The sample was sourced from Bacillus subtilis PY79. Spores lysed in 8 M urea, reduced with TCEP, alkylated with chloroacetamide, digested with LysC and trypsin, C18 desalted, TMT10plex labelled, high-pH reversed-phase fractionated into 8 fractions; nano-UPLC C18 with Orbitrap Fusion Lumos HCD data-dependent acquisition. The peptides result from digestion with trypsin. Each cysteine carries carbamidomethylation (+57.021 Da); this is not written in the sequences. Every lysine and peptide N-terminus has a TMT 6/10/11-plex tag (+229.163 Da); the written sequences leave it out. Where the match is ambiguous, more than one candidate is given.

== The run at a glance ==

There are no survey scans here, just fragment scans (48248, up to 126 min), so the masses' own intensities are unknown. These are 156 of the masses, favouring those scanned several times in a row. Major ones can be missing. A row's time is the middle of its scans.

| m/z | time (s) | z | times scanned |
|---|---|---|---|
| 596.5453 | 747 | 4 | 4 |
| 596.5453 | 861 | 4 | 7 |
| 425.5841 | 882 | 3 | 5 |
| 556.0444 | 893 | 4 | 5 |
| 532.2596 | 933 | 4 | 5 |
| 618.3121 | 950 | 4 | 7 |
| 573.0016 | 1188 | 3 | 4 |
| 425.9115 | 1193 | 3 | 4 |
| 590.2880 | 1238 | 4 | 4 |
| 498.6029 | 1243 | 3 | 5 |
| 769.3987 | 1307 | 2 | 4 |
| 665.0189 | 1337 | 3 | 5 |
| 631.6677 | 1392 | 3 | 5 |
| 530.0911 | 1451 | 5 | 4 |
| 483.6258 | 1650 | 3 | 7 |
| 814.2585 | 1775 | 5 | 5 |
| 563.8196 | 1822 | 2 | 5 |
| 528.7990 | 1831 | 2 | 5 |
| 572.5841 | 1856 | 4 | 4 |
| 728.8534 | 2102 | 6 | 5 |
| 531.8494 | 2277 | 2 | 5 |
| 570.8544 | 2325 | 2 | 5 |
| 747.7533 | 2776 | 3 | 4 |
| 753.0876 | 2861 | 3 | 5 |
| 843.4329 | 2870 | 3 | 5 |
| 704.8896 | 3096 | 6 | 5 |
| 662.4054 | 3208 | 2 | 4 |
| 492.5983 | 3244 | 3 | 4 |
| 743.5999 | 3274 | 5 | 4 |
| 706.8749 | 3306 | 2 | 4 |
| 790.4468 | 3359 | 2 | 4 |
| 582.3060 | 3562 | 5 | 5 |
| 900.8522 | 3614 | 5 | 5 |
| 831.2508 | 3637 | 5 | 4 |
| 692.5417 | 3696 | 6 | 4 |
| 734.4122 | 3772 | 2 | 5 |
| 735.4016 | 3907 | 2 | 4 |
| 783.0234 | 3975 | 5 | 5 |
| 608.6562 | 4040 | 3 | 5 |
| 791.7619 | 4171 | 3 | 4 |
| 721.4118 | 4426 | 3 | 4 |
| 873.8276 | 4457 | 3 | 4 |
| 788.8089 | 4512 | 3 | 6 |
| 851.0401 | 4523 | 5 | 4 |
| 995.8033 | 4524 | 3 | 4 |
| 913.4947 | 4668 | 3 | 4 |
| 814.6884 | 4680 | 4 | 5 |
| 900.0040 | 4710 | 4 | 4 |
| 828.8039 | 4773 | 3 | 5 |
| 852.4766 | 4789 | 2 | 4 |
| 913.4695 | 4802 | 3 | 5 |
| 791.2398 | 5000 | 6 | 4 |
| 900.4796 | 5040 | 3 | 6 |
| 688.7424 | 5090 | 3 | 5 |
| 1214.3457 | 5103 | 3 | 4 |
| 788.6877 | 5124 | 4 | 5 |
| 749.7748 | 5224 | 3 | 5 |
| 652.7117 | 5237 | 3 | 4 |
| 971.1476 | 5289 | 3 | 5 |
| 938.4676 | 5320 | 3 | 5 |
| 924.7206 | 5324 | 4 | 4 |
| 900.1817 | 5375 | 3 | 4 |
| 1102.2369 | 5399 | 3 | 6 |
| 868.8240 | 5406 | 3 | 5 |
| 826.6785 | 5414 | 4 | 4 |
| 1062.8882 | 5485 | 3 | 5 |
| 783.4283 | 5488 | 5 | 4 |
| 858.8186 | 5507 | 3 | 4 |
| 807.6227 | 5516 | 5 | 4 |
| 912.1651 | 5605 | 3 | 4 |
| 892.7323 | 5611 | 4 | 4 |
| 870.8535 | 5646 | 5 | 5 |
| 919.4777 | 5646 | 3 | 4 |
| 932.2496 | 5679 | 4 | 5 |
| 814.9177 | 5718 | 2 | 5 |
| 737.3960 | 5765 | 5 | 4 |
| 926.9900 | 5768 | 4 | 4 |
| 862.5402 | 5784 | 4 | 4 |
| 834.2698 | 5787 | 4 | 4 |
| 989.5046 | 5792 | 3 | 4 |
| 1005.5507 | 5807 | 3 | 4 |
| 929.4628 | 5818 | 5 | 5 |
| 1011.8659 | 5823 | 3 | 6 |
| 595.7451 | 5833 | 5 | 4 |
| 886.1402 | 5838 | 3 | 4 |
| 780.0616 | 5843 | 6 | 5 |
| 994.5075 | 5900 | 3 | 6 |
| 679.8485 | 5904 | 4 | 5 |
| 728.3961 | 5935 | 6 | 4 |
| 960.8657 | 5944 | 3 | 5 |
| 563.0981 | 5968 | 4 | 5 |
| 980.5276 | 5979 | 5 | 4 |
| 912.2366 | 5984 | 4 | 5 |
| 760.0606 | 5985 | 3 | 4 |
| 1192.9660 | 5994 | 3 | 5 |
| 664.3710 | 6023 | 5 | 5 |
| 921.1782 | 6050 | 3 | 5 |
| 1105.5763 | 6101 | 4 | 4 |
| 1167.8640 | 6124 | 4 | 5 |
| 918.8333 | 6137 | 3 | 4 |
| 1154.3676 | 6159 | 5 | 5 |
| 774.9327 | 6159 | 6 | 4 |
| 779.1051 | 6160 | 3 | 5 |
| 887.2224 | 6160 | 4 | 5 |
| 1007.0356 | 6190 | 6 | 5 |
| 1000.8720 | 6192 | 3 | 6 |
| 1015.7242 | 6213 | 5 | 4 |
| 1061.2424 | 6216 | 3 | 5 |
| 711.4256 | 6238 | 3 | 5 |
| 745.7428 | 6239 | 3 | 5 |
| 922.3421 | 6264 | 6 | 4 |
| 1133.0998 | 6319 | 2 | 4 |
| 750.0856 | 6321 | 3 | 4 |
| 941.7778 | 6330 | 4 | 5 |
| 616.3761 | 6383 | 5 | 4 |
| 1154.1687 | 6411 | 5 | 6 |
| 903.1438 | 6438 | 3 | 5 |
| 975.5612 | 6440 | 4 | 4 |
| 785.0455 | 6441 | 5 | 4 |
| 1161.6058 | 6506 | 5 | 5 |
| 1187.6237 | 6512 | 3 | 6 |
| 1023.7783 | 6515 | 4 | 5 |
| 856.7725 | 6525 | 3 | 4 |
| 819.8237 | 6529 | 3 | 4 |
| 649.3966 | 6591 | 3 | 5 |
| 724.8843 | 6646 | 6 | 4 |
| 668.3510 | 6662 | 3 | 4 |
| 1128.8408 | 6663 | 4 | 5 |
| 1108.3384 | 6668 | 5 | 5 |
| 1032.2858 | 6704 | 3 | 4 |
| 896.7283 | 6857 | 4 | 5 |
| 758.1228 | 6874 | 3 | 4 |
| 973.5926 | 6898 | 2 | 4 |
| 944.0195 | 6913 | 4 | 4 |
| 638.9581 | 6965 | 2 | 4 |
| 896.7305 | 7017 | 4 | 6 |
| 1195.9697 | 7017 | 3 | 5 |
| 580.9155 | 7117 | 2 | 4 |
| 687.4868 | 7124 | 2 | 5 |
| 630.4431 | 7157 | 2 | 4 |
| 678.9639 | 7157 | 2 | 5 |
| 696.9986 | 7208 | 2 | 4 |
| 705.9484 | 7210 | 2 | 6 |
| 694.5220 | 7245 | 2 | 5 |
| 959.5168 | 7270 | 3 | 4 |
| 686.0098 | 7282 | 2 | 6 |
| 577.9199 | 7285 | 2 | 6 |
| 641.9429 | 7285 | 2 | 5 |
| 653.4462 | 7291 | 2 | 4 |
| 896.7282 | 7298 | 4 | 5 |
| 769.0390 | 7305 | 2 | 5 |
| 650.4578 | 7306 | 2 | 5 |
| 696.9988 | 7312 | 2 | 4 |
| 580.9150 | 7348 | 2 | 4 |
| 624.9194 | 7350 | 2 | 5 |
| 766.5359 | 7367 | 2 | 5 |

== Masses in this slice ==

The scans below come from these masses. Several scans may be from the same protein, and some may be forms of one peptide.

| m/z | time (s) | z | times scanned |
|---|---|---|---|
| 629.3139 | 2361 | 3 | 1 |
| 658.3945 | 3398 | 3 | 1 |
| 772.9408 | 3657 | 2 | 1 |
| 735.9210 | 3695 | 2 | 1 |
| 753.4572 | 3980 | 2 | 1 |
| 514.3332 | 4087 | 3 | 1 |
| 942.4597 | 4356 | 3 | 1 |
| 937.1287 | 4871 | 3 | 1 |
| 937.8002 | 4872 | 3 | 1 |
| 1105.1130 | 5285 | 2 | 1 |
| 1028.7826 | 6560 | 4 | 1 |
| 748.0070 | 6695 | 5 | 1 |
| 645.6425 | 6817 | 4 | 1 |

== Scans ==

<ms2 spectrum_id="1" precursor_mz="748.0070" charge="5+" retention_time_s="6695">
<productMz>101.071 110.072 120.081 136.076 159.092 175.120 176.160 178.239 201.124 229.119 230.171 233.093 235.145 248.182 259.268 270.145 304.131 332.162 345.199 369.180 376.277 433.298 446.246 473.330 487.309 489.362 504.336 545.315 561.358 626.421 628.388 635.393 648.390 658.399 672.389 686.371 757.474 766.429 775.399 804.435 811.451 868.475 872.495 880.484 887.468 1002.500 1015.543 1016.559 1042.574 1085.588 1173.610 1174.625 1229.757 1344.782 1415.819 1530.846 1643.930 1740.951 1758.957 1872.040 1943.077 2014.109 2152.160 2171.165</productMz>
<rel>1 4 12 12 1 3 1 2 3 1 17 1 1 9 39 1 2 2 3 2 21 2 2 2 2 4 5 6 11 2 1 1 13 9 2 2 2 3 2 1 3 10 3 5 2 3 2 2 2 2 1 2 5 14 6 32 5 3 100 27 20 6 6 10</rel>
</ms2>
Annotation:
mz,ion
376.28,y(1)
504.34,y(2)
561.36,y(3)
648.39,y(4)
811.45,y(5)
868.48,y(6)
1015.54,y(7)
1173.61,y(9)
345.20,b(1)
446.25,b(2)
545.32,b(3)
658.40,b(4)
757.47,b(5)
872.50,b(6)
1229.76,b(7)
1344.78,b(8)
1415.82,b(9)
1530.85,b(10)
1643.93,b(11)
1758.96,b(12)
1872.04,b(13)
1943.08,b(14)
2014.11,b(15)
487.31,y(2)-NH3
1740.95,b(12)-H2O
1042.57,b(16)-NH3^2
2171.17,b(17)-NH3
1085.59,b(17)-H2O^2
201.12,int. TV
229.12,int. DL
101.07,immonium Q
120.08,immonium F
136.08,immonium Y
230.17,tag ion
Shortlist: {"DTVLVDKDADLDLAASSIVYSAFGYSGQK": 0.99}
Protein: 1-pyrroline-5-carboxylate dehydrogenase (rocA, P39634)

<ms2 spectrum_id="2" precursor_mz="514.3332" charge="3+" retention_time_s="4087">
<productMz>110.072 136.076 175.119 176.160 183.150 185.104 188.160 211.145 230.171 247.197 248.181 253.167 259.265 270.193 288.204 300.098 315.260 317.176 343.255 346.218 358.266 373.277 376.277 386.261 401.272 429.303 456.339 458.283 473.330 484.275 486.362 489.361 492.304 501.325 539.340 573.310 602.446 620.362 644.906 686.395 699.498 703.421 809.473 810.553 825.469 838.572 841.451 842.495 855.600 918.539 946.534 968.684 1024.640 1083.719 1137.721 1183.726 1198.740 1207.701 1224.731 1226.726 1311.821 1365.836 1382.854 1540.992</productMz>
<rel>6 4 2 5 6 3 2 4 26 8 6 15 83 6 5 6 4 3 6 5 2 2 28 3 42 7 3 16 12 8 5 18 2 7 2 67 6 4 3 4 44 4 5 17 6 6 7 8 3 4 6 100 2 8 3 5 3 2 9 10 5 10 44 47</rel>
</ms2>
Annotation:
mz,ion
376.28,y(1)
489.36,y(2)
602.45,y(3)
699.50,y(4)
855.60,y(5)
968.68,y(6)
1083.72,y(7)
1198.74,y(8)
343.26,b(1)
458.28,b(2)
573.31,b(3)
686.40,b(4)
842.50,b(5)
358.27,y(1)-H2O
838.57,y(5)-NH3
825.47,b(5)-NH3
315.26,a(1)
1540.99,p
183.15,int. PL-CO
211.15,int. PL
270.19,int. IR
230.17,tag ion
Shortlist: {"LDDIRPLIK": 0.99}
Protein: Uncharacterized oxidoreductase YuxG (yuxG, P40747)

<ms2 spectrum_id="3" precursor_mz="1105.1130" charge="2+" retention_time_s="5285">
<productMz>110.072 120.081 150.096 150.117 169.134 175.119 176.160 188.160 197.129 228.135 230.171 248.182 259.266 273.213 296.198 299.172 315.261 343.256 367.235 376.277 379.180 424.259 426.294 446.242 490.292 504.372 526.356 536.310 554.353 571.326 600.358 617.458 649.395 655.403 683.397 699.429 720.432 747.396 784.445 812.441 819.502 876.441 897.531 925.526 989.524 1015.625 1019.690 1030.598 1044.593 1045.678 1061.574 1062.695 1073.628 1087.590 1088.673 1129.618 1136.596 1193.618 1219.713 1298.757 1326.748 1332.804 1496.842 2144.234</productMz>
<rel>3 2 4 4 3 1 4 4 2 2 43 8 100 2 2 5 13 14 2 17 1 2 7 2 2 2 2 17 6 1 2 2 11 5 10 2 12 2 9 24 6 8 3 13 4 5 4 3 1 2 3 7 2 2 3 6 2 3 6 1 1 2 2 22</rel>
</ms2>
Annotation:
mz,ion
376.28,y(1)
536.31,y(2)
649.40,y(3)
720.43,y(4)
819.50,y(5)
1015.63,y(7)
1219.71,y(9)
1332.80,y(10)
343.26,b(1)
490.29,b(2)
747.40,b(4)
876.44,b(5)
989.52,b(6)
1136.60,b(7)
1193.62,b(8)
426.29,b(2)-CH4SO
554.35,b(3)-CH4SO
683.40,b(4)-CH4SO
812.44,b(5)-CH4SO
925.53,b(6)-CH4SO
1129.62,b(8)-CH4SO
315.26,a(1)
296.20,int. PVV
367.24,int. PVVA
120.08,immonium F
230.17,tag ion
Shortlist: {"LM(ox)QEEIFGPVVAICK picked at isotope +1": 0.99}
Protein: 1-pyrroline-5-carboxylate dehydrogenase (rocA, P39634)

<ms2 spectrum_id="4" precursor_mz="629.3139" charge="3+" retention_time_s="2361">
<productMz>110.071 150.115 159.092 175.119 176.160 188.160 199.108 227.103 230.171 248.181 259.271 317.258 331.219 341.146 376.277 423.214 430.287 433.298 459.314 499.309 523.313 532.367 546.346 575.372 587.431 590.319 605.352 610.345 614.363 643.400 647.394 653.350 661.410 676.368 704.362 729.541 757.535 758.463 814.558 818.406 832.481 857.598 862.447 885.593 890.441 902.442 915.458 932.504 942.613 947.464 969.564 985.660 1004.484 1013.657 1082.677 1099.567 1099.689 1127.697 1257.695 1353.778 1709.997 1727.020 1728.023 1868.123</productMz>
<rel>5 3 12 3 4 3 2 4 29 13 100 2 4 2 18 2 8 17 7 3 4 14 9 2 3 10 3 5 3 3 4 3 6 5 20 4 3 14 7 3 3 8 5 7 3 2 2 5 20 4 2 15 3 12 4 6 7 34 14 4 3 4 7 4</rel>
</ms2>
Annotation:
mz,ion
376.28,y(1)
523.31,y(2)
610.35,y(3)
331.22,b(1)
430.29,b(2)
590.32,b(3)
704.36,b(4)
890.44,b(5)
947.46,b(6)
1004.48,b(7)
459.31,y(2)-CH4SO
546.35,y(3)-CH4SO
647.39,y(4)-CH4SO
932.50,y(8)-CH4SO
676.37,a(4)
862.45,a(5)
159.09,immonium W
230.17,tag ion
Shortlist: {"TVCNWGGGNTSM(ox)K": 0.99}
Protein: Uncharacterized oxidoreductase YuxG (yuxG, P40747)

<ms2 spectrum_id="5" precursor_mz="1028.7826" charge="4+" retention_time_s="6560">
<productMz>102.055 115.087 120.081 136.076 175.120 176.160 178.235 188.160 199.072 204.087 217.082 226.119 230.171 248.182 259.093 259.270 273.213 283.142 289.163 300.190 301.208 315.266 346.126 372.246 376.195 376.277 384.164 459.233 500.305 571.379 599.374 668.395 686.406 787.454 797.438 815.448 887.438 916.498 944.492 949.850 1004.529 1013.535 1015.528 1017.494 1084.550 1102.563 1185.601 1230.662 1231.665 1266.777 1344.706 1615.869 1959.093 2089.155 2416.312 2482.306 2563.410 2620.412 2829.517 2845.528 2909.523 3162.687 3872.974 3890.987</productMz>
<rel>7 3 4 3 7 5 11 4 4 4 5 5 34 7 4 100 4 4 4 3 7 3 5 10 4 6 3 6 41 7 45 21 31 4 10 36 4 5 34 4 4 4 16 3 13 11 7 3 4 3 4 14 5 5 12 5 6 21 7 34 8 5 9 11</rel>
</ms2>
Annotation:
mz,ion
175.12,y(1)
289.16,y(2)
376.20,y(3)
2909.52,y(20)
301.21,b(1)
372.25,b(2)
500.31,b(3)
599.37,b(4)
686.41,b(5)
815.45,b(6)
944.49,b(7)
1015.53,b(8)
1102.56,b(9)
459.23,y(4)-CH4SO
887.44,y(7)-CH4SO
1615.87,y(11)-CH4SO
1231.67,y(16)-H2O^2
2563.41,y(17)-CH4SO
2620.41,y(18)-CH4SO
2845.53,y(20)-CH4SO
668.40,b(5)-H2O
797.44,b(6)-H2O
1084.55,b(9)-H2O
1185.60,b(10)-H2O
273.21,a(1)
571.38,a(4)
787.45,a(6)
916.50,a(7)
199.07,int. SE-H2O
217.08,int. SE
226.12,int. PQ
259.09,int. EE
283.14,int. PQG
346.13,int. SEE
102.06,immonium E
120.08,immonium F
230.17,tag ion
Shortlist: {"AAQVSEEASTPQGFNTLKDKLEEWIEM(ox)SNR": 0.90}
Protein: General stress protein 13 (yugI, P80870)

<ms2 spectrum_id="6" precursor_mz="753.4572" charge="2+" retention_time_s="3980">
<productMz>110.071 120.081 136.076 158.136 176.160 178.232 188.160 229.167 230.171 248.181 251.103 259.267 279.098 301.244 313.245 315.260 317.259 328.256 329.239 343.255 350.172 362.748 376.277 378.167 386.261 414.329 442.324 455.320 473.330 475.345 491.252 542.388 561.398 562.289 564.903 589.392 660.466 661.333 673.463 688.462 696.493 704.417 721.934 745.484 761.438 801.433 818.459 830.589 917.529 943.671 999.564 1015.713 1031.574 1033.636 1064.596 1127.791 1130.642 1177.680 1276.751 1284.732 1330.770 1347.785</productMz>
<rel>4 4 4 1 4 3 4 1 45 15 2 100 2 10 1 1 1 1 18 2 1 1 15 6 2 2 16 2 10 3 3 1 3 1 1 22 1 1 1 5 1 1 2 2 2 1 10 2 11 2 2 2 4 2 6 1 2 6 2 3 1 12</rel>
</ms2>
Annotation:
mz,ion
376.28,y(1)
475.35,y(2)
704.42,y(4)
761.44,y(5)
818.46,y(6)
1064.60,y(8)
1177.68,y(9)
329.24,b(1)
442.32,b(2)
589.39,b(3)
688.46,b(4)
745.48,b(5)
917.53,b(7)
1031.57,b(8)
1130.64,b(9)
801.43,y(6)-NH3
301.24,a(1)
414.33,a(2)
561.40,a(3)
660.47,a(4)
120.08,immonium F
230.17,tag ion
Shortlist: {"VLFVGGDNVK": 0.99}
Protein: Large ribosomal subunit protein bL21 (rplU, P26908)

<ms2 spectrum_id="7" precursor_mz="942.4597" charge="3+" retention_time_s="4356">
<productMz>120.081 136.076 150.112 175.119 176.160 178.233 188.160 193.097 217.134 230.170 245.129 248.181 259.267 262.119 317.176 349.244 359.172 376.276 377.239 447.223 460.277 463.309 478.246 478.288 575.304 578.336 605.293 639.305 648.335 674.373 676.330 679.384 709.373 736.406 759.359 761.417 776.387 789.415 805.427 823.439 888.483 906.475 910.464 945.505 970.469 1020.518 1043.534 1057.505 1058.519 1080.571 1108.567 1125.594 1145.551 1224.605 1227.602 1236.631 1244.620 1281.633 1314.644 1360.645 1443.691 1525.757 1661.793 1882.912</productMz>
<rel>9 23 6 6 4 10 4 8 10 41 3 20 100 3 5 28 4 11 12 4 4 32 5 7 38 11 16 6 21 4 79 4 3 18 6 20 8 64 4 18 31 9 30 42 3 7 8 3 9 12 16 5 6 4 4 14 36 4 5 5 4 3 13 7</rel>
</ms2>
Annotation:
mz,ion
376.28,y(1)
463.31,y(2)
578.34,y(3)
679.38,y(4)
736.41,y(5)
823.44,y(6)
970.47,y(7)
447.22,b(2)
605.29,b(4)
676.33,b(5)
789.42,b(6)
888.48,b(7)
945.51,b(8)
1108.57,b(9)
1236.63,b(10)
805.43,y(6)-H2O
906.48,y(7)-CH4SO
1020.52,y(8)-CH4SO
1224.61,y(10)-CH4SO
1281.63,y(11)-CH4SO
1525.76,y(13)-CH4SO
648.34,a(5)
761.42,a(6)
1080.57,a(9)
217.13,int. PF-CO
245.13,int. PF
262.12,int. FN
359.17,int. PFGG
120.08,immonium F
136.08,immonium Y
230.17,tag ion
Shortlist: {"GCTGAIVGYQPFGGFNM(ox)SGTDSK": 0.99}
Protein: 1-pyrroline-5-carboxylate dehydrogenase (rocA, P39634)

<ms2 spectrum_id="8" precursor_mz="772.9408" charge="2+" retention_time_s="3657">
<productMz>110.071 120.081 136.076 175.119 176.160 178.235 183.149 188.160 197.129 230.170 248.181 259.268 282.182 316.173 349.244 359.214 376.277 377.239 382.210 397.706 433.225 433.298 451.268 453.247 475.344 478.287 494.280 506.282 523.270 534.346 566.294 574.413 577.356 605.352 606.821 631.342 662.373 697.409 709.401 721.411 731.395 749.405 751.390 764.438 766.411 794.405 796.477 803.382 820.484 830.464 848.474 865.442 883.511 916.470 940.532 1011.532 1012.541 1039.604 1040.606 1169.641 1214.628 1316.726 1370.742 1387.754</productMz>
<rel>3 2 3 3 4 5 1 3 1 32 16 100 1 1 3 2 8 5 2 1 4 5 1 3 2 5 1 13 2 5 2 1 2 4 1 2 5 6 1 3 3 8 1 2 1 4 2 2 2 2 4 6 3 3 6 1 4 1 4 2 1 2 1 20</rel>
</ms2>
Annotation:
mz,ion
376.28,y(1)
433.30,y(2)
534.35,y(3)
697.41,y(4)
796.48,y(5)
883.51,y(6)
940.53,y(7)
1039.60,y(8)
377.24,b(1)
506.28,b(2)
605.35,b(3)
662.37,b(4)
749.41,b(5)
848.47,b(6)
1011.53,b(7)
731.40,b(5)-H2O
830.46,b(6)-H2O
349.24,a(1)
478.29,a(2)
577.36,a(3)
721.41,a(5)
820.48,a(6)
120.08,immonium F
136.08,immonium Y
230.17,tag ion
Shortlist: {"FEVGSVYTGK": 0.99}
Protein: General stress protein 13 (yugI, P80870)

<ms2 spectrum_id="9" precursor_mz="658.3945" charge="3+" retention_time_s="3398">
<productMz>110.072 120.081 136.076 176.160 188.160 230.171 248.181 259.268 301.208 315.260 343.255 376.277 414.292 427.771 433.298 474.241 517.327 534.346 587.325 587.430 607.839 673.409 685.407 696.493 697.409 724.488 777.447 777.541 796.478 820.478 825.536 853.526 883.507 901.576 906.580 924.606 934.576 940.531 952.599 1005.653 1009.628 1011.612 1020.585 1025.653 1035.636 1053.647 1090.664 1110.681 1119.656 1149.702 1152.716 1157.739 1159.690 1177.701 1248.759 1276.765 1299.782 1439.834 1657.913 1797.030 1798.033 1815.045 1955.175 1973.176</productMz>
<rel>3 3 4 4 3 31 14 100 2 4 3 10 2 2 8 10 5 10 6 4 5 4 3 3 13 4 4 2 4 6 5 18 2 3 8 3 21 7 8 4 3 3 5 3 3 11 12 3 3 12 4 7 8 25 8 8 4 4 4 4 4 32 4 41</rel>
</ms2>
Relative to scan 8, this peptide measures about 428.29 Da heavier. The peaks in common include scan 8's y(1), y(2), y(3), y(4), y(5), y(6) and y(7). Shifted by that mass: scan 8's b(2) to 934.58 (b(4) here), b(4) to 1090.66 (b(6) here), b(5) to 1177.70 (b(7) here), b(6) to 1276.77 (b(8) here), b(7) to 1439.83 (b(9) here).
Annotation:
mz,ion
376.28,y(1)
433.30,y(2)
534.35,y(3)
697.41,y(4)
796.48,y(5)
883.51,y(6)
940.53,y(7)
301.21,b(1)
934.58,b(4)
517.33,b(5)^2
1090.66,b(6)
1177.70,b(7)
1276.77,b(8)
1439.83,b(9)
1159.69,b(7)-H2O
777.54,a(3)
906.58,a(4)
1149.70,a(7)
1973.18,p
120.08,immonium F
136.08,immonium Y
230.17,tag ion
Shortlist: {"AKFEVGSVYTGK": 0.99}
Protein: General stress protein 13 (yugI, P80870)

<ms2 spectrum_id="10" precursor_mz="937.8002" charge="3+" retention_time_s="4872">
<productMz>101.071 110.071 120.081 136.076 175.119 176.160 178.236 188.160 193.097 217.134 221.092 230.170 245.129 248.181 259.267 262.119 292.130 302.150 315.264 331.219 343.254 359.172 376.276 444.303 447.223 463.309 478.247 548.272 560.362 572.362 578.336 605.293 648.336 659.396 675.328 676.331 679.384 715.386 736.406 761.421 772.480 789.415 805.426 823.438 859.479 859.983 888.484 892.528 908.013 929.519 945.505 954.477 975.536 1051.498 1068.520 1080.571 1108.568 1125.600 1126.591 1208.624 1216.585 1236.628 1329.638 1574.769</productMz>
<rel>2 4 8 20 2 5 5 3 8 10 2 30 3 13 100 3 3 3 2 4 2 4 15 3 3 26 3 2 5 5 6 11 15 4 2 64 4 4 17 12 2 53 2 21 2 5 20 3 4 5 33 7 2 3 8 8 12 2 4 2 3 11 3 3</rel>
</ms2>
Annotation:
mz,ion
376.28,y(1)
463.31,y(2)
578.34,y(3)
679.38,y(4)
736.41,y(5)
823.44,y(6)
954.48,y(7)
1068.52,y(8)
1329.64,y(11)
447.22,b(2)
548.27,b(3)
605.29,b(4)
676.33,b(5)
789.42,b(6)
888.48,b(7)
945.51,b(8)
1108.57,b(9)
1236.63,b(10)
805.43,y(6)-H2O
1051.50,y(8)-NH3
648.34,a(5)
761.42,a(6)
1080.57,a(9)
193.10,int. GY-CO
217.13,int. PF-CO
221.09,int. GY
245.13,int. PF
262.12,int. FN
292.13,int. YQ
302.15,int. PFG
359.17,int. PFGG
101.07,immonium Q
120.08,immonium F
136.08,immonium Y
230.17,tag ion
Shortlist: {"GCTGAIVGYQPFGGFNMSGTDSK picked at isotope +2": 0.99}
Protein: 1-pyrroline-5-carboxylate dehydrogenase (rocA, P39634)

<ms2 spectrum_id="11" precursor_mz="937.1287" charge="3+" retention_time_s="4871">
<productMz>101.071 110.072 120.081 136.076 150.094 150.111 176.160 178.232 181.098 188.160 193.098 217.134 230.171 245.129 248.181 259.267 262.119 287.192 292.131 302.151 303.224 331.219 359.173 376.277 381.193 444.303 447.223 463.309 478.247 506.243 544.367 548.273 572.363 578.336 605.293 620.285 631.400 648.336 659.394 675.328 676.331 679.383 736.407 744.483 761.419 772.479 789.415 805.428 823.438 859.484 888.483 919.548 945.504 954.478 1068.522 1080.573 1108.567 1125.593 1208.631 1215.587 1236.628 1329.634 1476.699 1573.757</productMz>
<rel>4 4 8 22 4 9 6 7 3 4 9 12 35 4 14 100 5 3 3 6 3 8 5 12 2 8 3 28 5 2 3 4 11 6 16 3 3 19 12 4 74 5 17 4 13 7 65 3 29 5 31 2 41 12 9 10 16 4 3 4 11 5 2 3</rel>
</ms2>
Against scan 7, the neutral mass is about 15.99 Da lighter. The peaks in common include that scan's b(9), b(10), y(1), y(2), y(3), y(4), y(5) and y(6). Shifted by that mass: scan 7's y(7) to 954.48.
Annotation:
mz,ion
376.28,y(1)
463.31,y(2)
578.34,y(3)
679.38,y(4)
736.41,y(5)
823.44,y(6)
954.48,y(7)
1068.52,y(8)
1215.59,y(9)
1329.63,y(11)
1476.70,y(12)
1573.76,y(13)
287.19,b(1)
447.22,b(2)
548.27,b(3)
605.29,b(4)
676.33,b(5)
789.42,b(6)
888.48,b(7)
945.50,b(8)
1108.57,b(9)
1236.63,b(10)
805.43,y(6)-H2O
648.34,a(5)
761.42,a(6)
1080.57,a(9)
1208.63,a(10)
217.13,int. PF-CO
245.13,int. PF
262.12,int. FN
292.13,int. YQ
302.15,int. PFG
359.17,int. PFGG
506.24,int. PFGGF
620.29,int. PFGGFN
101.07,immonium Q
120.08,immonium F
136.08,immonium Y
230.17,tag ion
Shortlist: {"GCTGAIVGYQPFGGFNMSGTDSK": 0.99}
Protein: 1-pyrroline-5-carboxylate dehydrogenase (rocA, P39634)

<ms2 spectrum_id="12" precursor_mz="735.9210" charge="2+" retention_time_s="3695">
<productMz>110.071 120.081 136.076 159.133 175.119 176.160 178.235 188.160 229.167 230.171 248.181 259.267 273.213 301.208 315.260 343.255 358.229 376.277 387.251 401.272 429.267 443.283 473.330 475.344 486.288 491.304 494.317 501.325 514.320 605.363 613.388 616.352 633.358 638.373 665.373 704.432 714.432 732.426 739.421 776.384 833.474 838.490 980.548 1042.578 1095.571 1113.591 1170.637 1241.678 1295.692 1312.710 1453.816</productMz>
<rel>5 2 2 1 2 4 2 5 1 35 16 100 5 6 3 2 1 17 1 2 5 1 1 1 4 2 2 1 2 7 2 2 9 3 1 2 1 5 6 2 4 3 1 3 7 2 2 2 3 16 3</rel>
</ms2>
Annotation:
mz,ion
376.28,y(1)
491.30,y(2)
638.37,y(3)
739.42,y(4)
838.49,y(5)
1042.58,y(7)
1170.64,y(8)
301.21,b(1)
429.27,b(2)
486.29,b(3)
633.36,b(4)
732.43,b(5)
833.47,b(6)
980.55,b(7)
1095.57,b(8)
273.21,a(1)
401.27,a(2)
605.36,a(4)
704.43,a(5)
120.08,immonium F
230.17,tag ion
Shortlist: {"AQGFVTFDK": 0.99}
Protein: Uncharacterized protein YhaI (yhaI, O07517)

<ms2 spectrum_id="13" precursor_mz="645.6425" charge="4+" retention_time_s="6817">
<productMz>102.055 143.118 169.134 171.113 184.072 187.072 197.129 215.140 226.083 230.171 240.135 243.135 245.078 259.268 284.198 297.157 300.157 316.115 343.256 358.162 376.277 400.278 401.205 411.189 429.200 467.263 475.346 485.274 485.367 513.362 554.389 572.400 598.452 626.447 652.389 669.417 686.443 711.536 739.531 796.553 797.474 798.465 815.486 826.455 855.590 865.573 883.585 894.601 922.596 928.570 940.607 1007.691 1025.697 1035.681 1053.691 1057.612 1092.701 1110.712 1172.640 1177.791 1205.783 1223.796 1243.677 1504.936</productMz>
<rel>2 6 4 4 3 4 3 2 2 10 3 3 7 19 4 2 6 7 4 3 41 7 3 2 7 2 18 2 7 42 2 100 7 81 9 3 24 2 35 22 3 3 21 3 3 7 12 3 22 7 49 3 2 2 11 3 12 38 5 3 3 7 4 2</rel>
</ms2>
Annotation:
mz,ion
376.28,y(1)
475.35,y(2)
572.40,y(3)
686.44,y(4)
815.49,y(5)
928.57,y(6)
1057.61,y(7)
1172.64,y(8)
1243.68,y(9)
343.26,b(1)
400.28,b(2)
513.36,b(3)
626.45,b(4)
739.53,b(5)
796.55,b(6)
883.59,b(7)
940.61,b(8)
1053.69,b(9)
1110.71,b(10)
1223.80,b(11)
554.39,y(3)-H2O
669.42,y(4)-NH3
797.47,y(5)-H2O
798.47,y(5)-NH3
865.57,b(7)-H2O
922.60,b(8)-H2O
1035.68,b(9)-H2O
1092.70,b(10)-H2O
1205.78,b(11)-H2O
1504.94,b(14)-H2O
485.37,a(3)
598.45,a(4)
711.54,a(5)
855.59,a(7)
1025.70,a(9)
143.12,int. GL-CO
169.13,int. PV-CO
171.11,int. GL
187.07,int. AD
197.13,int. PV
215.14,int. EI-CO
243.14,int. EI
245.08,int. DE
284.20,int. GLI
300.16,int. LAD
316.12,int. ADE
358.16,int. DEI
429.20,int. LADE
102.06,immonium E
230.17,tag ion
Shortlist: {"IGLILGSGLGILADEIENPVK": 0.99}
Protein: Purine nucleoside phosphorylase 1 (punA, P46354)

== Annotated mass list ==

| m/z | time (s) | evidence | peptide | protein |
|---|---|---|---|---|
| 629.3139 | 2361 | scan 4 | TVCNWGGGNTSM(ox)K | yuxG |
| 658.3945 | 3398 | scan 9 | AKFEVGSVYTGK | yugI |
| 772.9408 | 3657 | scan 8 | FEVGSVYTGK | yugI |
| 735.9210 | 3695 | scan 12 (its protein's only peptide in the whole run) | AQGFVTFDK | yhaI (rests on one peptide) |
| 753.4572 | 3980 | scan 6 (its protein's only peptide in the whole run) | VLFVGGDNVK | rplU (rests on one peptide) |
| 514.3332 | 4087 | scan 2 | LDDIRPLIK | yuxG |
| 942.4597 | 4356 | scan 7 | GCTGAIVGYQPFGGFNM(ox)SGTDSK | rocA |
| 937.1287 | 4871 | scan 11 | GCTGAIVGYQPFGGFNMSGTDSK | rocA |
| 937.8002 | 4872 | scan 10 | GCTGAIVGYQPFGGFNMSGTDSK picked at isotope +2 | rocA |
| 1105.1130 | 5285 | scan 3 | LM(ox)QEEIFGPVVAICK picked at isotope +1 | rocA |
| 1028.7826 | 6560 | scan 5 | AAQVSEEASTPQGFNTLKDKLEEWIEM(ox)SNR | yugI |
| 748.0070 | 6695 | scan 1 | DTVLVDKDADLDLAASSIVYSAFGYSGQK | rocA |
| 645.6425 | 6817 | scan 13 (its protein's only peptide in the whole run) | IGLILGSGLGILADEIENPVK | punA (rests on one peptide) |

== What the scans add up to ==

- Scans 1, 3, 7, 10 and 11: 3 peptides of 1-pyrroline-5-carboxylate dehydrogenase (rocA, P39634). These scans cover residues 291-319, 412-426 and 473-495 of its 515 residues.
- Scans 2 and 4: 2 peptides of Uncharacterized oxidoreductase YuxG (yuxG, P40747). These scans cover residues 33-45 and 81-89 of its 689 residues.
- Scans 5, 8 and 9: 3 peptides of General stress protein 13 (yugI, P80870). These scans cover residues 3-14 and 95-124 of its 130 residues.